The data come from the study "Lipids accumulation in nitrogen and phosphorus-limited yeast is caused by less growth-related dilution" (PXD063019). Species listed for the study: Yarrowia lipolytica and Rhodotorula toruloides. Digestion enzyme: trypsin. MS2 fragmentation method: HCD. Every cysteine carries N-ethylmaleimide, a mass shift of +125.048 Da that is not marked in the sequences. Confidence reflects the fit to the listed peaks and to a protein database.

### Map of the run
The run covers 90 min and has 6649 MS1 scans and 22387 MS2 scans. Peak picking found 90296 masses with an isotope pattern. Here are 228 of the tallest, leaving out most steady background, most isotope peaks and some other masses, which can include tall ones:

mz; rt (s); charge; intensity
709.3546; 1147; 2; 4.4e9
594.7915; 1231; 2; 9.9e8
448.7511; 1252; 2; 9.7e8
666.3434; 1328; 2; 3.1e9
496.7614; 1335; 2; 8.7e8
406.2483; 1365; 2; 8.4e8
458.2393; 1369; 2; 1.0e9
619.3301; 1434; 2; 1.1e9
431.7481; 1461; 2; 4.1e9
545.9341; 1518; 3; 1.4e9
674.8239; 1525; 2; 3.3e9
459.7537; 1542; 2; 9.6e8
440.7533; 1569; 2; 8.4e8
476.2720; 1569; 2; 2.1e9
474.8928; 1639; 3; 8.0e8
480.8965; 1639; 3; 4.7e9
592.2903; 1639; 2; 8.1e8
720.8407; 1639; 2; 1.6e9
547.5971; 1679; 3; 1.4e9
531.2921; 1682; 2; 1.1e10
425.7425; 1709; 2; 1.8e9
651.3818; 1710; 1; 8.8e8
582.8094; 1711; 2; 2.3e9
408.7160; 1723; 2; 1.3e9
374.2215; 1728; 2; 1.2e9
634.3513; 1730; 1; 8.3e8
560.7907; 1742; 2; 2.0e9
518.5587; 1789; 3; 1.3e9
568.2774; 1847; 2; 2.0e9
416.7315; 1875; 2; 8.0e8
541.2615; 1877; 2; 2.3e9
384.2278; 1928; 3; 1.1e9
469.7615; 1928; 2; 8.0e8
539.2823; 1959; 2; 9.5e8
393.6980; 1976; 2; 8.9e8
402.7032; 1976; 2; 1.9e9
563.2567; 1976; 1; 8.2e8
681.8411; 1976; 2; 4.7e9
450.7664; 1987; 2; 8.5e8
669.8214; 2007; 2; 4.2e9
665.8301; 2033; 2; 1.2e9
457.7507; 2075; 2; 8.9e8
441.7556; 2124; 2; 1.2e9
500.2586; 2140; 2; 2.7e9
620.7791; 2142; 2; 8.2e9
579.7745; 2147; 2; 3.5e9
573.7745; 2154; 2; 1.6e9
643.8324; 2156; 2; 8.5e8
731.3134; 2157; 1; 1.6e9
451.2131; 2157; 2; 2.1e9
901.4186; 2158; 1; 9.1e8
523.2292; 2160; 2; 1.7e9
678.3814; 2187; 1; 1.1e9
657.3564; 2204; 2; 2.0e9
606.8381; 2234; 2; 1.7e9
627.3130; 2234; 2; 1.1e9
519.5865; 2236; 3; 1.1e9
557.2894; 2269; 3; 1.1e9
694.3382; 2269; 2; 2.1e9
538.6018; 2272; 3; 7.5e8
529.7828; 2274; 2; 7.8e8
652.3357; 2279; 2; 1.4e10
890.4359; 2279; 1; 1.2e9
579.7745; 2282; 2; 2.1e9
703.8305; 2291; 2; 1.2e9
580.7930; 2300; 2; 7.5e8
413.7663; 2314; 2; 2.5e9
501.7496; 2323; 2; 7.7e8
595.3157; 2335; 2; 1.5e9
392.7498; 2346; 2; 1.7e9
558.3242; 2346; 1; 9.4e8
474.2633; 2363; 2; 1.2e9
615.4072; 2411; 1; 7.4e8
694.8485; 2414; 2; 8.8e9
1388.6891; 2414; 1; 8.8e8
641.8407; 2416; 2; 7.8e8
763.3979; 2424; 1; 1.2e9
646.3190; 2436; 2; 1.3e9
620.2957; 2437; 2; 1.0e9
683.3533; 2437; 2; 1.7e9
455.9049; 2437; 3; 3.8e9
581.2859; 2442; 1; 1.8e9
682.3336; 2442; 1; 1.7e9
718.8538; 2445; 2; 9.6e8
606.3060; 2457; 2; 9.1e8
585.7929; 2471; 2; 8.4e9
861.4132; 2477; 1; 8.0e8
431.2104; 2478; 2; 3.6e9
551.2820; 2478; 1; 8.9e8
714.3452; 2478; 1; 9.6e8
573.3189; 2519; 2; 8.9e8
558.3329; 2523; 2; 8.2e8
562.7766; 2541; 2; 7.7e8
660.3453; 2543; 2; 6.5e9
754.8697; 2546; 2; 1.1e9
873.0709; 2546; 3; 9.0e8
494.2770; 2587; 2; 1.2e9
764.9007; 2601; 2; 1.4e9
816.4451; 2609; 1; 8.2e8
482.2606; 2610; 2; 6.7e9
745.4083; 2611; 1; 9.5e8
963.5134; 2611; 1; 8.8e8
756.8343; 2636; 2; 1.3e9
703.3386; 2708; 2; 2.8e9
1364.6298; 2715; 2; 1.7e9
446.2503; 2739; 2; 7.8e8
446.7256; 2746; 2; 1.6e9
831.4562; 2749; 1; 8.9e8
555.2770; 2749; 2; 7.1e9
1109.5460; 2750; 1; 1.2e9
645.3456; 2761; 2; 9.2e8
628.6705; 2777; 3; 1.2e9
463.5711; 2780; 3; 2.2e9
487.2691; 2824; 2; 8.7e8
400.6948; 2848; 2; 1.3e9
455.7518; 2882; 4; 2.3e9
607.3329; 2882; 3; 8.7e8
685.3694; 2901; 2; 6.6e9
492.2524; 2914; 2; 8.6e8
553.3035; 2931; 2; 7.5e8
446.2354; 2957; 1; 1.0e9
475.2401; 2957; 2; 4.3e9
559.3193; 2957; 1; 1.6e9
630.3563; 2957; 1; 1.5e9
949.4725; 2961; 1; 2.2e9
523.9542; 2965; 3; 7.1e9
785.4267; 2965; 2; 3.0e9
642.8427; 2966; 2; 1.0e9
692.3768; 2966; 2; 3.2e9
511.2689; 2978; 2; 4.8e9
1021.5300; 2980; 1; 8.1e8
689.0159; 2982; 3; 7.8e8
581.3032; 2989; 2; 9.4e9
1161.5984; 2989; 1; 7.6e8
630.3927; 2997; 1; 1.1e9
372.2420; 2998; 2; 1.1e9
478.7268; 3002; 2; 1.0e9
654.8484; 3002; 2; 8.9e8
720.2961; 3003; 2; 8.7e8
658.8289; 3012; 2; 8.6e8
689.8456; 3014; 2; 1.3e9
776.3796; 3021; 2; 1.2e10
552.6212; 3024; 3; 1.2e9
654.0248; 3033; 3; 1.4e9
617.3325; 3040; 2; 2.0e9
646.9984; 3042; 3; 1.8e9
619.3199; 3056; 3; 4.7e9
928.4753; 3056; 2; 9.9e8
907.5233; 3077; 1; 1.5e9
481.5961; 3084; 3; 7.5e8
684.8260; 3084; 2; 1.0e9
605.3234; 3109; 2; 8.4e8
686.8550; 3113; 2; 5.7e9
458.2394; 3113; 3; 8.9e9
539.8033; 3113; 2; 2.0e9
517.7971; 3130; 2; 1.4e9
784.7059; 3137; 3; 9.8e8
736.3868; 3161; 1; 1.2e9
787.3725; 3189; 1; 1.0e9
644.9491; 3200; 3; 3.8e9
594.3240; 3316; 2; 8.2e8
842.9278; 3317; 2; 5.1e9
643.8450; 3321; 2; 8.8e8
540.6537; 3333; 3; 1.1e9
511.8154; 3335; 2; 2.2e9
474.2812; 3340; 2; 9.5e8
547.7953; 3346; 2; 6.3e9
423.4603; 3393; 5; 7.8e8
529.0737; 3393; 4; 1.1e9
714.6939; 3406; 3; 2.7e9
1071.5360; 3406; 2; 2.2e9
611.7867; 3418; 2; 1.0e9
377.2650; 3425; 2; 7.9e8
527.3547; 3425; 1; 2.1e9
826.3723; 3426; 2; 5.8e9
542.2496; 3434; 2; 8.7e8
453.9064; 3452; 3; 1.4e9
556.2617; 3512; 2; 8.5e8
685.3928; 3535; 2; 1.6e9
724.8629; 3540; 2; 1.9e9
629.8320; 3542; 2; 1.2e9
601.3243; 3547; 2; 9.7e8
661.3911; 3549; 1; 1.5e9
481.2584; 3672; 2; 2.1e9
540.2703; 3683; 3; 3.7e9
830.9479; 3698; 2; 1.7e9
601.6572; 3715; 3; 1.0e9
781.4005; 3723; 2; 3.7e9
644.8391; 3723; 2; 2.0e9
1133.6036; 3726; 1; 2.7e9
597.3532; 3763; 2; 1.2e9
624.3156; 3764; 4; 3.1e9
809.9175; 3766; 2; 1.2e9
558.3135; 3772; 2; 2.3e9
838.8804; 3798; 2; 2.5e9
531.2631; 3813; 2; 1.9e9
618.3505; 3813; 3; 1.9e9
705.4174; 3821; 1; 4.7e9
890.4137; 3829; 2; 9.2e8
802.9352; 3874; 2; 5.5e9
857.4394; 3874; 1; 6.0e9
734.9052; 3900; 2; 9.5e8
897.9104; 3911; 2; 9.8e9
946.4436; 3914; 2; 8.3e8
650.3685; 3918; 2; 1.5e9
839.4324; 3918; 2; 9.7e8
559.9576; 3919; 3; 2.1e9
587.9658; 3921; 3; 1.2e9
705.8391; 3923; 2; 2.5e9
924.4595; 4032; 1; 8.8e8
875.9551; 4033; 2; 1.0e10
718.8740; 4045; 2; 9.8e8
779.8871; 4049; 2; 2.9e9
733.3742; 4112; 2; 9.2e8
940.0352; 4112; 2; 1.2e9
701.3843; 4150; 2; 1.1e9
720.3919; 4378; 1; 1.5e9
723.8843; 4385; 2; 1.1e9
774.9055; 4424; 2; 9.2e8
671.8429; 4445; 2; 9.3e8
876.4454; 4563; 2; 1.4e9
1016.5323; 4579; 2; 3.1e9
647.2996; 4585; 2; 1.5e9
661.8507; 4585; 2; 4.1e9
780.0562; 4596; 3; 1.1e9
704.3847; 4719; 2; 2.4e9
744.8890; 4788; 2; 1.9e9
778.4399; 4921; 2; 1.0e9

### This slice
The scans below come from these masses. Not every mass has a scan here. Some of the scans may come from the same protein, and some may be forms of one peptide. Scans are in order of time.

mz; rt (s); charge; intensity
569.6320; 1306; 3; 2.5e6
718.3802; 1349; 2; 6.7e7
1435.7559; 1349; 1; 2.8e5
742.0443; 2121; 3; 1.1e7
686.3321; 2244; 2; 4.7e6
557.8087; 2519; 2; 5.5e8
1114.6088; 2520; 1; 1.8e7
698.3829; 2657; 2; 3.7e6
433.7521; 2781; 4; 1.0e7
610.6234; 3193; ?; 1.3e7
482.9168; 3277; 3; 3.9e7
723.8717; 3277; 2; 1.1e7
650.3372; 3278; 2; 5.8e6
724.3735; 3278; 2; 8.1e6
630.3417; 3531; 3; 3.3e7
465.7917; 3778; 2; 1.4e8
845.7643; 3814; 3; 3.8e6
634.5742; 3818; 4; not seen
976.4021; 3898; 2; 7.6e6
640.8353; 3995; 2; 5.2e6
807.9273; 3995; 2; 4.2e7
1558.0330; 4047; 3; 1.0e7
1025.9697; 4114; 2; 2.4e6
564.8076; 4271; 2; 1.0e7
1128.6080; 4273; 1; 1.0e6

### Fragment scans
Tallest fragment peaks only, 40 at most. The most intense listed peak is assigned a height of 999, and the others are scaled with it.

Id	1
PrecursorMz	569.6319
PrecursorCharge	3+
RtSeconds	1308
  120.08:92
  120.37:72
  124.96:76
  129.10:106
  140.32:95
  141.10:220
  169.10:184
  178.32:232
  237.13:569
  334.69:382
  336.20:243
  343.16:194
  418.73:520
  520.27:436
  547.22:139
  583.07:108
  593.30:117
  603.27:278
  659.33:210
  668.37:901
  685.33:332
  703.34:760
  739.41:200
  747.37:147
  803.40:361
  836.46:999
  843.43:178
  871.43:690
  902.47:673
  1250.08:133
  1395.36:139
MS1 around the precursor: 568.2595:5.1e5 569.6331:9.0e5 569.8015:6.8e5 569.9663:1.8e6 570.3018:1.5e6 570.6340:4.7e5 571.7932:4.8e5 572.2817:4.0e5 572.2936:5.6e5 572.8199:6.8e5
Fragment annotation: 129.10 is y1-H2O, 141.10 is internal PA-CO, 169.10 is internal PA, 334.69 is y6++, 343.16 is b7-H2O++, 418.73 is y8++, 520.27 is b11++, 593.30 is internal PAPAQQ, 659.33 is b14-H2O++, 668.37 is y6, 685.33 is b7-H2O, 703.34 is b7, 739.41 is y7, 836.46 is y8, 843.43 is a9, 871.43 is b9
Match: DRTASATPAPAPAQQPK
ID confidence: fairly high, 90%
From: DNA replication licensing factor MCM6 (AAT19DRAFT_16051, A0A2T0A5L5)

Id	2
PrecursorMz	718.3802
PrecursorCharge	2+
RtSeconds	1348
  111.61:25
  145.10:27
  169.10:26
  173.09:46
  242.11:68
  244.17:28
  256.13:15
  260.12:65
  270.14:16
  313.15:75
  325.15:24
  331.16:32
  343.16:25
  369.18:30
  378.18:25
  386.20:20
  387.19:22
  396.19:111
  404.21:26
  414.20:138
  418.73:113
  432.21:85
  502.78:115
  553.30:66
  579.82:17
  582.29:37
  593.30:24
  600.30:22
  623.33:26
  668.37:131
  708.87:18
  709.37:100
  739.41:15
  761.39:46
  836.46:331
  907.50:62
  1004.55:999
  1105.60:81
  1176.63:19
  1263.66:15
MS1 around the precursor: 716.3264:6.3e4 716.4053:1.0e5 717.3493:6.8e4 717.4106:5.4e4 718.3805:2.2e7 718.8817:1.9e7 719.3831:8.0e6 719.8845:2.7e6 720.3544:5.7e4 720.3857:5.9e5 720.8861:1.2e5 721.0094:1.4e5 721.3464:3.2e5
Relative to scan 1, this peptide measures about 271.13 Da lighter. The peaks in common include that scan's y6, y7, y8 and y8++. Moved by the same mass: that scan's b7 to 432.21 (b5 here), b9 to 600.30 (b7 here).
Fragment annotation: 145.10 is a2, 169.10 is internal PA, 173.09 is b2, 242.11 is b3-H2O, 244.17 is y2, 260.12 is b3, 270.14 is internal ATP, 313.15 is b4-H2O, 331.16 is b4, 404.21 is a5, 414.20 is b5-H2O, 418.73 is y8++, 432.21 is b5, 502.78 is y10++, 553.30 is y11++, 579.82 is y12-H2O++, 582.29 is b7-H2O, 593.30 is internal PAPAQQ, 600.30 is b7, 623.33 is y13-H2O++, 668.37 is y6, 709.37 is parent-H2O++, 739.41 is y7, 836.46 is y8, 907.50 is y9, 1004.55 is y10, 1105.60 is y11, 1176.63 is y12, 1263.66 is y13
Match: TASATPAPAPAQQPK
ID confidence: high, 99%
From: DNA replication licensing factor MCM6 (AAT19DRAFT_16051, A0A2T0A5L5)

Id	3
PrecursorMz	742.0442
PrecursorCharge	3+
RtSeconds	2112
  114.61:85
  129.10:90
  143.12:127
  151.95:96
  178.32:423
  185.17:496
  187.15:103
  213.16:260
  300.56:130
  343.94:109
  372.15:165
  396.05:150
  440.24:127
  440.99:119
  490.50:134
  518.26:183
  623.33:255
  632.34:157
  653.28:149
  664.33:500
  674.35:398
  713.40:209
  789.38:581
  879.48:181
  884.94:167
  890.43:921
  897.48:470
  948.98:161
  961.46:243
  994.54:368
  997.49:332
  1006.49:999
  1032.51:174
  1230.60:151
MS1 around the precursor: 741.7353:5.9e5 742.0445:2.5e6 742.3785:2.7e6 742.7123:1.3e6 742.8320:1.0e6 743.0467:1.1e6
Fragment annotation: 129.10 is y1-H2O, 185.17 is a2, 213.16 is b2, 372.15 is internal NGAE, 440.24 is b8-H2O++, 518.26 is y5, 623.33 is b12-H2O++, 632.34 is b12++, 664.33 is y14++, 674.35 is y7, 713.40 is b6, 789.38 is y8, 879.48 is b8-H2O, 884.94 is y18++, 890.43 is y9, 897.48 is b8, 948.98 is y19++, 961.46 is y10, 994.54 is b9, 997.49 is y20-H2O++, 1006.49 is y20++, 1230.60 is y13
Match: VLDQTRPSPPTAATN[+0.9840]GVNGAEK
ID confidence: high, 99%
From: FAD synthase (FGENESH: predicted gene_17.5, A0A0K3CVG3)

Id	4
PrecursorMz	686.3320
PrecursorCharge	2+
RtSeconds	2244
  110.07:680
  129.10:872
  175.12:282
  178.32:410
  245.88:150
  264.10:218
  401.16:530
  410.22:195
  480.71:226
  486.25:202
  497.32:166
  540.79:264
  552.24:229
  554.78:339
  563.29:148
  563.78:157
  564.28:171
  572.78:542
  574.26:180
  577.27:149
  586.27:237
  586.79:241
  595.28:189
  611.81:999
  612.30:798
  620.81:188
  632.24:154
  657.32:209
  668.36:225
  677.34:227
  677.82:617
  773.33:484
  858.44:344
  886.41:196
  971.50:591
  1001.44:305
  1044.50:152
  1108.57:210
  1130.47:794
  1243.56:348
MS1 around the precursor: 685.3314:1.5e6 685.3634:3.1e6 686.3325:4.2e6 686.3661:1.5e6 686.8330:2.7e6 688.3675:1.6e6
Fragment annotation: 110.07 is imm. H, 264.10 is y2, 401.16 is y3, 486.25 is b4, 554.78 is b10++, 611.81 is b11++, 668.36 is b6-H2O, 677.82 is parent-NH3++, 773.33 is y7, 886.41 is y8, 971.50 is b9, 1001.44 is y9, 1108.57 is b10, 1130.47 is y10, 1243.56 is y11
Match: KLEDLSPSTHNM
ID confidence: high, 99%
From: Eukaryotic translation initiation factor 5A (AAT19DRAFT_10527, A0A2S9ZZ14)

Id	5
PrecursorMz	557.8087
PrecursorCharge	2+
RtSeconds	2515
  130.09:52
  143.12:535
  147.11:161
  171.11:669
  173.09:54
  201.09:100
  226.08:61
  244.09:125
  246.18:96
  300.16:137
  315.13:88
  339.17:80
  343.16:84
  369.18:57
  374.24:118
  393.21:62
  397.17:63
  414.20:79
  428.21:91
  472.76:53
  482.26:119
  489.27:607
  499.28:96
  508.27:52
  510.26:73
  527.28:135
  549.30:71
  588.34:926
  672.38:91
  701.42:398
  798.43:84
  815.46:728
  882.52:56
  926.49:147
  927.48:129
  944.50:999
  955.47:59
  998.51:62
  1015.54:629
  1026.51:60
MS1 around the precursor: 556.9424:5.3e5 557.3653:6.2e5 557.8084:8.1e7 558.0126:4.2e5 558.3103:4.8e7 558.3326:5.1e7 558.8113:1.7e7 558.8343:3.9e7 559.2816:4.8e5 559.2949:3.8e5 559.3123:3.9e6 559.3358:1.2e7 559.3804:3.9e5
Fragment annotation: 130.09 is y1-NH3, 143.12 is a2, 147.11 is y1, 171.11 is b2, 173.09 is internal AE-CO, 201.09 is internal AE, 226.08 is internal EN-H2O, 244.09 is internal EN, 246.18 is y2, 300.16 is b3, 315.13 is internal AEN, 343.16 is internal VDQ, 374.24 is y3, 397.17 is b4-NH3, 414.20 is b4, 428.21 is internal AENL, 472.76 is y8++, 489.27 is y4, 499.28 is a5, 508.27 is y9++, 510.26 is b5-NH3, 527.28 is b5, 588.34 is y5, 701.42 is y6, 815.46 is y7, 926.49 is y8-H2O, 927.48 is y8-NH3, 944.50 is y8, 998.51 is y9-NH3, 1015.54 is y9
Match: VAENLVDQVK
ID confidence: high, 99%
From: LSM complex subunit LSM4 (LSM4, A0A061AND8)

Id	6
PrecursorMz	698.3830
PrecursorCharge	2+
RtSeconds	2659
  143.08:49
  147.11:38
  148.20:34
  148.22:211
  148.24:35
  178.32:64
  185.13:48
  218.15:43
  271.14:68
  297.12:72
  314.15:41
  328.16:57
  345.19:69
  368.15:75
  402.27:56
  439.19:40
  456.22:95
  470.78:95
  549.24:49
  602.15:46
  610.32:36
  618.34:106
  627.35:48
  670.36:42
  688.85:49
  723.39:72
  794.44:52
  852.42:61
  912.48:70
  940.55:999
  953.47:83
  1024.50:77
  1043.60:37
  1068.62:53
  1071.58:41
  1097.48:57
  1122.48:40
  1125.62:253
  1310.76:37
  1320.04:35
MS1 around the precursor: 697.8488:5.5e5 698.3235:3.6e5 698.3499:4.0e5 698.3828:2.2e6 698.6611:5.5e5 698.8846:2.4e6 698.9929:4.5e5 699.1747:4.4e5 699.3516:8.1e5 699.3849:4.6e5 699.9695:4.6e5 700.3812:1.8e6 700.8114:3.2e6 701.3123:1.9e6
Fragment annotation: 143.08 is b2, 147.11 is y1, 185.13 is internal AL, 218.15 is y2, 271.14 is b3, 314.15 is internal QGQ, 328.16 is b4, 402.27 is y4, 439.19 is b5-NH3, 456.22 is b5, 470.78 is y9++, 610.32 is internal PQEALA, 618.34 is y12-H2O++, 627.35 is y12++, 940.55 is y9, 1068.62 is y10, 1125.62 is y11
Match: AAQGQPQEALALAK
ID confidence: high, 99%
From: BY PROTMAP: gi|472588206|gb|EMS25678.1| pentatricopeptide repeat protein [Rhodosporidium toruloides NP11] gi|647395992|emb|CDR37987.1| RHTO0S03e01618g1_1 [Rhodosporidium toruloides] (FGENESH: predicted gene_8.95, A0A0K3CF99)

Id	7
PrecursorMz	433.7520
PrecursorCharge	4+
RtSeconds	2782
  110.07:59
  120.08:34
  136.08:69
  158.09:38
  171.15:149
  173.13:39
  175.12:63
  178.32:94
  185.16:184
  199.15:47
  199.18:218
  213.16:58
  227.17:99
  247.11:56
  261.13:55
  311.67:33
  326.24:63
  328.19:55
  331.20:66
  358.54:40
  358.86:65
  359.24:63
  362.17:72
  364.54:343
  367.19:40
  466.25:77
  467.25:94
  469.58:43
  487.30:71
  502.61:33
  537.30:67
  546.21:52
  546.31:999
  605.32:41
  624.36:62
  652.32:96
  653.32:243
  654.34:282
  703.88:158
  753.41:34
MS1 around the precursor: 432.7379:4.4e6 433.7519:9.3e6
Fragment annotation: 110.07 is imm. H, 158.09 is y1-NH3, 171.15 is internal VV-CO, 175.12 is y1, 185.16 is internal IV-CO, 199.15 is internal VV, 199.18 is a2, 213.16 is internal IV, 227.17 is b2, 326.24 is b3, 359.24 is y3, 364.54 is y9+++, 469.58 is y12+++, 487.30 is y4, 502.61 is y13+++, 537.30 is y9-H2O++, 546.31 is y9++, 605.32 is internal PRVDH, 624.36 is y5, 654.34 is y11++, 703.88 is y12++, 753.41 is y13++
Match: LIVVTDPRVDHQAIR
ID confidence: high, 99%
From: Small ribosomal subunit protein uS2 (FGENESH: predicted gene_3.346, A0A061AVR2)

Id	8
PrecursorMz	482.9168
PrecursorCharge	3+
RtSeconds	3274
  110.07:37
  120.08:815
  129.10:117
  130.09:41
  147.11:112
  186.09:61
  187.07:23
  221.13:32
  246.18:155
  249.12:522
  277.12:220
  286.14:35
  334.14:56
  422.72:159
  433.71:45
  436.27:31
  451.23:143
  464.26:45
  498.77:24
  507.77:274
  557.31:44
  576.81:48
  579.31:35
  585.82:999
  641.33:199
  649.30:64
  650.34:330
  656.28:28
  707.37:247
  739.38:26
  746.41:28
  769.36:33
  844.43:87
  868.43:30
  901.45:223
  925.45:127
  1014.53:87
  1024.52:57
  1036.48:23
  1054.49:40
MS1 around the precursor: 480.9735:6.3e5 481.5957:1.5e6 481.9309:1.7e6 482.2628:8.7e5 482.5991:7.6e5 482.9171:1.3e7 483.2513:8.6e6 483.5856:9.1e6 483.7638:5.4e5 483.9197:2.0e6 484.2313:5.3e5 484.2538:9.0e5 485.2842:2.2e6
Fragment annotation: 110.07 is imm. H, 120.08 is imm. F, 129.10 is y1-H2O, 130.09 is y1-NH3, 147.11 is y1, 187.07 is internal EG, 246.18 is y2, 249.12 is a2, 277.12 is b2, 286.14 is internal EGV, 334.14 is b3, 422.72 is y8++, 451.23 is y9++, 498.77 is y10-H2O++, 507.77 is y10++, 557.31 is y11++, 576.81 is y12-H2O++, 579.31 is y5, 585.82 is y12++, 641.33 is y13-H2O++, 707.37 is y7, 844.43 is y8, 868.43 is b9, 901.45 is y9, 1014.53 is y10
Match: FEGVLGHGAFGEVK
ID confidence: high, 99%
From: FGENESH: predicted gene_10.64 protein (FGENESH: predicted gene_10.64, A0A0K3CQA6)

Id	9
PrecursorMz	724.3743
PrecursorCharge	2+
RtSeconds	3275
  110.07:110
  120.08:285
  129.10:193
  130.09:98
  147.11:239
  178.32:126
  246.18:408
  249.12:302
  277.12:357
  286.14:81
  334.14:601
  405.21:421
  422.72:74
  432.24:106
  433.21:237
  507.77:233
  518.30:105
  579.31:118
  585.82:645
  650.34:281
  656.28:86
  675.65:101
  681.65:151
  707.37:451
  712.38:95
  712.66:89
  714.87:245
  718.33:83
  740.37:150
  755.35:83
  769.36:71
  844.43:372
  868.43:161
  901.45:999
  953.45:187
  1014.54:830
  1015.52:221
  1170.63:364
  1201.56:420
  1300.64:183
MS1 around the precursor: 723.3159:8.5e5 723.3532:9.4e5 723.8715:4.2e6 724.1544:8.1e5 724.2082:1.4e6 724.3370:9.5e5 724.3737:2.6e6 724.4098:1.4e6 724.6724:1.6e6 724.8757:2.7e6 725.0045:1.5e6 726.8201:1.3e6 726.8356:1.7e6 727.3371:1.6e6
Fragment annotation: 110.07 is imm. H, 120.08 is imm. F, 129.10 is y1-H2O, 130.09 is y1-NH3, 147.11 is y1, 246.18 is y2, 249.12 is a2, 277.12 is b2, 286.14 is internal EGV, 334.14 is b3, 405.21 is a4, 422.72 is y8++, 432.24 is y4, 433.21 is b4, 507.77 is y10++, 579.31 is y5, 585.82 is y12++, 707.37 is y7, 712.38 is a7, 714.87 is parent-H2O++, 740.37 is b7, 844.43 is y8, 868.43 is b9, 901.45 is y9, 1014.54 is y10, 1170.63 is y12, 1201.56 is b12, 1300.64 is b13
Match: FEGVLGHGAFGEVK at M+1
ID confidence: high, 99%
From: FGENESH: predicted gene_10.64 protein (FGENESH: predicted gene_10.64, A0A0K3CQA6)

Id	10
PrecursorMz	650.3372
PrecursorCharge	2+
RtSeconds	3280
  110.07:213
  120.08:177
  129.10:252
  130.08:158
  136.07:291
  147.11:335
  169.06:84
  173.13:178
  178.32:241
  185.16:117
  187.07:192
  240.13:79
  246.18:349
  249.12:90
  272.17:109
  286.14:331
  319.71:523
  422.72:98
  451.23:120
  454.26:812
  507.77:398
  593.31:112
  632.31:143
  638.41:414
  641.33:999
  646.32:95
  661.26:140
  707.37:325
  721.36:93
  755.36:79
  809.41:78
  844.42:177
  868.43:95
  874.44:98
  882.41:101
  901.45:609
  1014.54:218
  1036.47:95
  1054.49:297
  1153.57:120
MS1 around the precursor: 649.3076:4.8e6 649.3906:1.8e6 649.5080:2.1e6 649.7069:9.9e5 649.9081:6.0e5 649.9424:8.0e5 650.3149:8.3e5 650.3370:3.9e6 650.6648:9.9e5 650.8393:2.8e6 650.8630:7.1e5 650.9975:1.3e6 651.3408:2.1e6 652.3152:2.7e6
Compared with scan 8, this peptide measures about 147.07 Da lighter. The two peak together, so the shorter may have broken off the longer in the ion source. The peaks in common include that scan's y2, y7, y8, y8++, y9, y9++, y10 and y10++. Shifted by that mass: that scan's b3 to 187.07 (b2 here), b9 to 721.36 (b8 here).
Fragment annotation: 110.07 is imm. H, 120.08 is imm. F, 129.10 is y1-H2O, 130.08 is y1-NH3, 147.11 is y1, 169.06 is b2-H2O, 187.07 is b2, 246.18 is y2, 286.14 is b3, 422.72 is y8++, 451.23 is y9++, 507.77 is y10++, 593.31 is b6, 632.31 is b7-H2O, 641.33 is parent-H2O++, 707.37 is y7, 721.36 is b8, 844.42 is y8, 868.43 is b9, 901.45 is y9, 1014.54 is y10, 1054.49 is b11
Match: EGVLGHGAFGEVK
ID confidence: high, 99%
From: FGENESH: predicted gene_10.64 protein (FGENESH: predicted gene_10.64, A0A0K3CQA6)

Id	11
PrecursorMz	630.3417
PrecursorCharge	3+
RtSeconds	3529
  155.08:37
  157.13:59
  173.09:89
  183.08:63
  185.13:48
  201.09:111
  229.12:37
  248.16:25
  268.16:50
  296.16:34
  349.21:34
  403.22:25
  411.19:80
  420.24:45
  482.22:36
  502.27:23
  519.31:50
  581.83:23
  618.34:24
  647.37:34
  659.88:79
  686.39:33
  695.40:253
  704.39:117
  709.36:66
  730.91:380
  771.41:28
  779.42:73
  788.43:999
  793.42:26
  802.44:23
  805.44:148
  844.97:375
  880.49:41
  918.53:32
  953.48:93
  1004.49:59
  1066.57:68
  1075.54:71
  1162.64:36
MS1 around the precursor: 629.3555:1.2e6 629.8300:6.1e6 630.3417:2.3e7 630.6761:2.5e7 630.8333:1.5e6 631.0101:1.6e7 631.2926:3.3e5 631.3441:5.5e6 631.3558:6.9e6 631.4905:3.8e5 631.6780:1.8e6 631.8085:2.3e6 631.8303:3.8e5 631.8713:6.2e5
Fragment annotation: 157.13 is internal AI-CO, 173.09 is a2, 183.08 is b2-H2O, 185.13 is internal AI, 201.09 is b2, 229.12 is internal ID, 248.16 is y2, 296.16 is b3-H2O, 349.21 is y3, 403.22 is y8++, 411.19 is b4-H2O, 420.24 is y4, 482.22 is b5-H2O, 519.31 is y5, 581.83 is y11++, 647.37 is y6, 659.88 is y12++, 695.40 is y13++, 704.39 is y7, 709.36 is b7-H2O, 730.91 is y14++, 779.42 is y15-H2O++, 788.43 is y15++, 805.44 is y8, 844.97 is y16++, 880.49 is y17++, 918.53 is y9, 953.48 is b9-H2O, 1066.57 is b10-H2O, 1162.64 is y11
Match: EAIDAARPFLTGQVATTK
ID confidence: high, 99%
From: FGENESH: predicted gene_10.64 protein (FGENESH: predicted gene_10.64, A0A0K3CQA6)

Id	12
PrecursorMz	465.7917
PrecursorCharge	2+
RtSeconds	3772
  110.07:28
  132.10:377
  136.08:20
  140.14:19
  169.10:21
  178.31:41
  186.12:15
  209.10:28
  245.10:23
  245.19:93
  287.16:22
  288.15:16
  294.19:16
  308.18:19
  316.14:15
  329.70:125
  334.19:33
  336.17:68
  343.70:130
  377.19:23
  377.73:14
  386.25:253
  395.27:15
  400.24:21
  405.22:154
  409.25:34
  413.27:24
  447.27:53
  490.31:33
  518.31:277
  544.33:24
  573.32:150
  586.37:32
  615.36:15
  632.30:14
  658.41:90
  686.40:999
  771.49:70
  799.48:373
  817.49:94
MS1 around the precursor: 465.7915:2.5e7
Fragment annotation: 110.07 is imm. H, 132.10 is y1, 169.10 is internal AP, 209.10 is internal HA, 245.19 is y2, 308.18 is b6++, 334.19 is internal PVH, 343.70 is b7++, 377.19 is internal HAPA, 395.27 is y4-H2O, 400.24 is b8++, 405.22 is internal PVHA, 409.25 is y8++, 413.27 is y4, 447.27 is b4, 490.31 is a5, 518.31 is b5, 573.32 is internal PVHAPA, 615.36 is b6, 658.41 is a7, 686.40 is b7, 771.49 is a8, 799.48 is b8, 817.49 is y8
Match: IPVHAPAIL
ID confidence: high, 99%
From: Putative Metallo-beta-lactamase domain protein (FGENESH: predicted gene_4.51, A0A0K3C9J1)

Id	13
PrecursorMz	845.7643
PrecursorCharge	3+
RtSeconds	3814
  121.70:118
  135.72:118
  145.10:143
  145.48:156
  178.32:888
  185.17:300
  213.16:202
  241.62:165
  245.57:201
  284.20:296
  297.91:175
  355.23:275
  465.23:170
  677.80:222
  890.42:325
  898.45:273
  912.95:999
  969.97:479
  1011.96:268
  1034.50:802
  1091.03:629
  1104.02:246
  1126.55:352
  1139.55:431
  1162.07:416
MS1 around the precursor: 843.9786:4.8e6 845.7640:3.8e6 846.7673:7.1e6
Fragment annotation: 185.17 is a2, 213.16 is b2, 284.20 is b3, 355.23 is b4, 912.95 is y15++, 969.97 is y16++, 1034.50 is y17++, 1091.03 is y18++, 1126.55 is y19++, 1162.07 is y20++
Match: VIAAIENPNDVCVISARPYGH[+15.9949]R
ID confidence: very low, 30%
Runners-up: something unlisted (medium, 70%)
From: Small ribosomal subunit protein uS2 (FGENESH: predicted gene_3.346, A0A061AVR2), if the peptide is right

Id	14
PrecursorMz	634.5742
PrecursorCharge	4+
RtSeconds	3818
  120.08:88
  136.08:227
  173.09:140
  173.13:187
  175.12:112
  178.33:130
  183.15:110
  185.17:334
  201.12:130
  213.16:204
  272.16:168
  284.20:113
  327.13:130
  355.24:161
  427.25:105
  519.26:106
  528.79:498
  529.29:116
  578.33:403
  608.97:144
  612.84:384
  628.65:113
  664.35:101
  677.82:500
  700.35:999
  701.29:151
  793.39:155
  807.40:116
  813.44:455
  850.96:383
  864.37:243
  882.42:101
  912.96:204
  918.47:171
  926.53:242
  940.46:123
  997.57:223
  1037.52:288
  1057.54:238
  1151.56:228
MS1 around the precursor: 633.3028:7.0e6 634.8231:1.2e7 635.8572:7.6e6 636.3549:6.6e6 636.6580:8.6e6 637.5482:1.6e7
Fragment annotation: none
Match: unknown

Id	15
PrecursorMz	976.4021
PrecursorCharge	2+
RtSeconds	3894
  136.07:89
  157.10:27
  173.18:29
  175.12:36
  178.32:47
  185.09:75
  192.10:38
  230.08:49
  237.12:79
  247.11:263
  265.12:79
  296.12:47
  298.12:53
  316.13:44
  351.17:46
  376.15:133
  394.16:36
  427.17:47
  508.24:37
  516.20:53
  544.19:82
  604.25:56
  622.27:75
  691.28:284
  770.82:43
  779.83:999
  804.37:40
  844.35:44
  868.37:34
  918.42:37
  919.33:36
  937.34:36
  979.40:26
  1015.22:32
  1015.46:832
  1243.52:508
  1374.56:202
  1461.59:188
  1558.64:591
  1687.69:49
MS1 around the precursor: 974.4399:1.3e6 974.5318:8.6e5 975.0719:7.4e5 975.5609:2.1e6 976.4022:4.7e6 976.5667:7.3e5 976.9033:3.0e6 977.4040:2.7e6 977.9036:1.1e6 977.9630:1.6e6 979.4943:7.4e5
Fragment annotation: 136.07 is imm. Y, 157.10 is internal PS-CO, 175.12 is y1, 185.09 is internal PS, 237.12 is a2, 247.11 is b2-H2O, 265.12 is b2, 298.12 is internal PSM-H2O, 316.13 is internal PSM, 376.15 is b3-H2O, 394.16 is b3, 508.24 is y8++, 544.19 is internal PSMC, 604.25 is y4, 622.27 is y9++, 691.28 is y5, 770.82 is y12-H2O++, 779.83 is y12++, 804.37 is y6, 844.35 is y13++, 918.42 is y7, 919.33 is b7-H2O, 937.34 is b7, 1015.46 is y8, 1243.52 is y9, 1374.56 is y10, 1461.59 is y11, 1558.64 is y12, 1687.69 is y13
Match: YTEPSMCPNISCSNR
ID confidence: high, 99%
From: DNA replication licensing factor MCM6 (AAT19DRAFT_16051, A0A2T0A5L5)

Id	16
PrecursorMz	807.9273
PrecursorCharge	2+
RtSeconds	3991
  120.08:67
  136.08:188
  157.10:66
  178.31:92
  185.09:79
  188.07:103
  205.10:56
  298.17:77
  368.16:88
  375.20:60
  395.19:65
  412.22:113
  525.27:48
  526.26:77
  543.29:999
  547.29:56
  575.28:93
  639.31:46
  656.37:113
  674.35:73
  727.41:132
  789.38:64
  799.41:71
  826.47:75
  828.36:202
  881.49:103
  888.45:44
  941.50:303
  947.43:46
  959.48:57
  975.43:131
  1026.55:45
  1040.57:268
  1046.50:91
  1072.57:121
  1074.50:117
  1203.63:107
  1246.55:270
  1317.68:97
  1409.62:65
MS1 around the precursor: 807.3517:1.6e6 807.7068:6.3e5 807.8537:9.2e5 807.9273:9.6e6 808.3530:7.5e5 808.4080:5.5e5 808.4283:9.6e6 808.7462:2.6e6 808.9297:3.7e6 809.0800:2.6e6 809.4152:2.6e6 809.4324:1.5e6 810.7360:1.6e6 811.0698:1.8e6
Fragment annotation: 136.08 is imm. Y, 157.10 is a2, 185.09 is b2, 298.17 is b3, 375.20 is y3, 395.19 is b4-NH3, 412.22 is b4, 526.26 is y5-NH3, 543.29 is y5, 547.29 is a5, 575.28 is b5, 656.37 is y6, 674.35 is b6, 727.41 is y7, 789.38 is b7, 799.41 is parent-NH3++, 826.47 is y8, 888.45 is b8, 941.50 is y9, 959.48 is b9, 1040.57 is y10, 1072.57 is b10, 1203.63 is y11, 1317.68 is y12
Match: SPLNYVDVAIPANNK
ID confidence: high, 99%
From: Small ribosomal subunit protein uS2 (FGENESH: predicted gene_3.346, A0A061AVR2)

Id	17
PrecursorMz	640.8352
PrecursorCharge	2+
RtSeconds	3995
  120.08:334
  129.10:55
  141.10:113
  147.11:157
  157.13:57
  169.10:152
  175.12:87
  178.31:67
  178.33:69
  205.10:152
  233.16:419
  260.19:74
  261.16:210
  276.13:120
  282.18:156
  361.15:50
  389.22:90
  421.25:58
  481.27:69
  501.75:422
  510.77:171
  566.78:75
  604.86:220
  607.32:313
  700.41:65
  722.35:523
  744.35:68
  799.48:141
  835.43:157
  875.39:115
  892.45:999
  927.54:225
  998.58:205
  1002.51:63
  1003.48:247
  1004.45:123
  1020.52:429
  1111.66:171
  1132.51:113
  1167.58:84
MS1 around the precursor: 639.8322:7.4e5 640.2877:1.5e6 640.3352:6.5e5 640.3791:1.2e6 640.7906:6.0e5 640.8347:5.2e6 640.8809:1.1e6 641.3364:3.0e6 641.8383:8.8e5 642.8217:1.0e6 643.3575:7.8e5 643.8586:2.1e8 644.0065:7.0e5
Fragment annotation: 120.08 is imm. F, 175.12 is y1, 233.16 is a2, 261.16 is b2, 276.13 is internal FQ, 389.22 is b3, 421.25 is y3, 501.75 is y9-H2O++, 510.77 is y9++, 607.32 is y5, 722.35 is y6, 835.43 is y7, 892.45 is y8, 1002.51 is y9-H2O, 1003.48 is y9-NH3, 1020.52 is y9, 1167.58 is y10
Match: LFQGIDGEFVR
ID confidence: high, 99%
From: BY PROTMAP: gi|472586515|gb|EMS24034.1| spindle pole body component Alp6 [Rhodosporidium toruloides NP11] gi|647397918|emb|CDR41343.1| RHTO0S06e00936g1_1 [Rhodosporidium toruloides] (FGENESH: predicted gene_2.38, A0A0K3C825)

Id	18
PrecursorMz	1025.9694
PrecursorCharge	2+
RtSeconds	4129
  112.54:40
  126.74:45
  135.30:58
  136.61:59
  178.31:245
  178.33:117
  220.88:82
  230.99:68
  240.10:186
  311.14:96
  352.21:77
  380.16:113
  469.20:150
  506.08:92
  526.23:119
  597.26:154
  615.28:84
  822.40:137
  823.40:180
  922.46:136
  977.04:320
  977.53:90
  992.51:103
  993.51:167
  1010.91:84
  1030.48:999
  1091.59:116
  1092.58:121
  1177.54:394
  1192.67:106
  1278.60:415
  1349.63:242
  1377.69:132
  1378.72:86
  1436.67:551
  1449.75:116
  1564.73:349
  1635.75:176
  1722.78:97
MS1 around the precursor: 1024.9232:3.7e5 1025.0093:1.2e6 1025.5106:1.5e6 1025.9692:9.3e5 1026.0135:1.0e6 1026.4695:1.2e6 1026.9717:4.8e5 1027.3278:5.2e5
Fragment annotation: 240.10 is b2-H2O, 311.14 is b3-H2O, 469.20 is b5-H2O, 526.23 is b6-H2O, 597.26 is b7-H2O, 615.28 is b7, 1030.48 is y8, 1177.54 is y9, 1278.60 is y10, 1349.63 is y11, 1436.67 is y12, 1564.73 is y14, 1635.75 is y15, 1722.78 is y16
Match: EQASAGASATFPMQCSALR
ID confidence: fairly high, 90%
From: Eukaryotic translation initiation factor 5A (AAT19DRAFT_10527, A0A2S9ZZ14)

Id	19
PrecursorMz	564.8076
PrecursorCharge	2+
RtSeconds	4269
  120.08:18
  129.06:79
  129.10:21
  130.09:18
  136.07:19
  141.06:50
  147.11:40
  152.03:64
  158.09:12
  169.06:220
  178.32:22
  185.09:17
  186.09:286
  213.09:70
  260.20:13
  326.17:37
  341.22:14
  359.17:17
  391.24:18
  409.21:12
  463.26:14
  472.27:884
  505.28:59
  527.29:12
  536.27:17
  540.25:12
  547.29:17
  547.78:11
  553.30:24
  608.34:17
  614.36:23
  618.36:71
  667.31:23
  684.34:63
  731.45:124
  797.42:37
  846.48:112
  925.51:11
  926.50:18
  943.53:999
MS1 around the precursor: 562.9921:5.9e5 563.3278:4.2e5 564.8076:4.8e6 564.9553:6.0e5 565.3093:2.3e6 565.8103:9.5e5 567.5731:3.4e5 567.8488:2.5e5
Fragment annotation: 129.10 is y1-H2O, 130.09 is y1-NH3, 147.11 is y1, 158.09 is a2, 169.06 is b2-NH3, 185.09 is internal PD-CO, 186.09 is b2, 213.09 is internal PD, 260.20 is y2, 326.17 is internal PDL, 341.22 is internal LLN, 359.17 is internal LNM, 391.24 is y3, 463.26 is y8-H2O++, 472.27 is y8++, 505.28 is y4, 527.29 is y9-H2O++, 553.30 is internal PDLLN, 618.36 is y5, 684.34 is internal PDLLNM, 731.45 is y6, 846.48 is y7, 925.51 is y8-H2O, 926.50 is y8-NH3, 943.53 is y8
Match: GQPDLLNMIK
ID confidence: high, 99%
From: FGENESH: predicted gene_10.100 protein (FGENESH: predicted gene_10.100, A0A0K3CL37)

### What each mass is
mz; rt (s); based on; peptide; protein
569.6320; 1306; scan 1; DRTASATPAPAPAQQPK; DNA replication licensing factor MCM6 (A0A2T0A5L5)
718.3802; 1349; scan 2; TASATPAPAPAQQPK; DNA replication licensing factor MCM6 (A0A2T0A5L5)
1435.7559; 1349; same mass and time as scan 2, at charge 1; TASATPAPAPAQQPK; DNA replication licensing factor MCM6 (A0A2T0A5L5)
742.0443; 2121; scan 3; VLDQTRPSPPTAATN[+0.9840]GVNGAEK; FAD synthase (A0A0K3CVG3)
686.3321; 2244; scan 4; KLEDLSPSTHNM; Eukaryotic translation initiation factor 5A (A0A2S9ZZ14)
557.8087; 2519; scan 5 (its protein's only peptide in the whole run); VAENLVDQVK; LSM4 (rests on one peptide)
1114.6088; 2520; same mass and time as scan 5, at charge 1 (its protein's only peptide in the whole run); VAENLVDQVK; LSM4 (rests on one peptide)
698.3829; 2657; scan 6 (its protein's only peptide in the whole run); AAQGQPQEALALAK; BY PROTMAP: gi|472588206|gb|EMS25678.1| pentatricopeptide repeat protein [Rhodosporidium toruloides NP11] gi|647395992|emb|CDR37987.1| RHTO0S03e01618g1_1 [Rhodosporidium toruloides] (A0A0K3CF99) (rests on one peptide)
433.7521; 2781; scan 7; LIVVTDPRVDHQAIR; Small ribosomal subunit protein uS2 (A0A061AVR2)
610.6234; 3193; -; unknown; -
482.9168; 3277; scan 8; FEGVLGHGAFGEVK; FGENESH: predicted gene_10.64 protein (A0A0K3CQA6)
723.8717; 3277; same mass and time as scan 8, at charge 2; FEGVLGHGAFGEVK; FGENESH: predicted gene_10.64 protein (A0A0K3CQA6)
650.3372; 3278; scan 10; EGVLGHGAFGEVK; FGENESH: predicted gene_10.64 protein (A0A0K3CQA6)
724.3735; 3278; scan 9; FEGVLGHGAFGEVK at M+1; FGENESH: predicted gene_10.64 protein (A0A0K3CQA6)
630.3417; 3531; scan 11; EAIDAARPFLTGQVATTK; FGENESH: predicted gene_10.64 protein (A0A0K3CQA6)
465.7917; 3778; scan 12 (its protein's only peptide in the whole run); IPVHAPAIL; Putative Metallo-beta-lactamase domain protein (A0A0K3C9J1) (rests on one peptide)
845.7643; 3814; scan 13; VIAAIENPNDVCVISARPYGH[+15.9949]R (only a guess); Small ribosomal subunit protein uS2 (A0A061AVR2), if the peptide is right
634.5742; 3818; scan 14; unknown; -
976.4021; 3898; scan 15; YTEPSMCPNISCSNR; DNA replication licensing factor MCM6 (A0A2T0A5L5)
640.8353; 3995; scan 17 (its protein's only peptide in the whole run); LFQGIDGEFVR; BY PROTMAP: gi|472586515|gb|EMS24034.1| spindle pole body component Alp6 [Rhodosporidium toruloides NP11] gi|647397918|emb|CDR41343.1| RHTO0S06e00936g1_1 [Rhodosporidium toruloides] (A0A0K3C825) (rests on one peptide)
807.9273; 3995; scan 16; SPLNYVDVAIPANNK; Small ribosomal subunit protein uS2 (A0A061AVR2)
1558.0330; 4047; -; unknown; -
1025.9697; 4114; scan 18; EQASAGASATFPMQCSALR; Eukaryotic translation initiation factor 5A (A0A2S9ZZ14)
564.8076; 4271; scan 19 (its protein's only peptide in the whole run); GQPDLLNMIK; FGENESH: predicted gene_10.100 protein (A0A0K3CL37) (rests on one peptide)
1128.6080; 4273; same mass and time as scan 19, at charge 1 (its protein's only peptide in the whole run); GQPDLLNMIK; FGENESH: predicted gene_10.100 protein (A0A0K3CL37) (rests on one peptide)

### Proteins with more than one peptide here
- Scans 1, 2 and 15: 3 peptides of DNA replication licensing factor MCM6 (AAT19DRAFT_16051, A0A2T0A5L5). These scans cover residues 252-266 and 786-802 of its 917 residues.
- Scans 4 and 18: 2 peptides of Eukaryotic translation initiation factor 5A (AAT19DRAFT_10527, A0A2S9ZZ14). These scans cover residues 12-30 and 72-83 of its 159 residues.
- Scans 7 and 16: 2 peptides of Small ribosomal subunit protein uS2 (FGENESH: predicted gene_3.346, A0A061AVR2). These scans cover residues 123-137 and 154-168 of its 293 residues. Scan 13 may belong here too.
- Scans 8, 9, 10 and 11: 3 peptides of FGENESH: predicted gene_10.64 protein (FGENESH: predicted gene_10.64, A0A0K3CQA6). These scans cover residues 22-35 and 537-554 of its 1029 residues.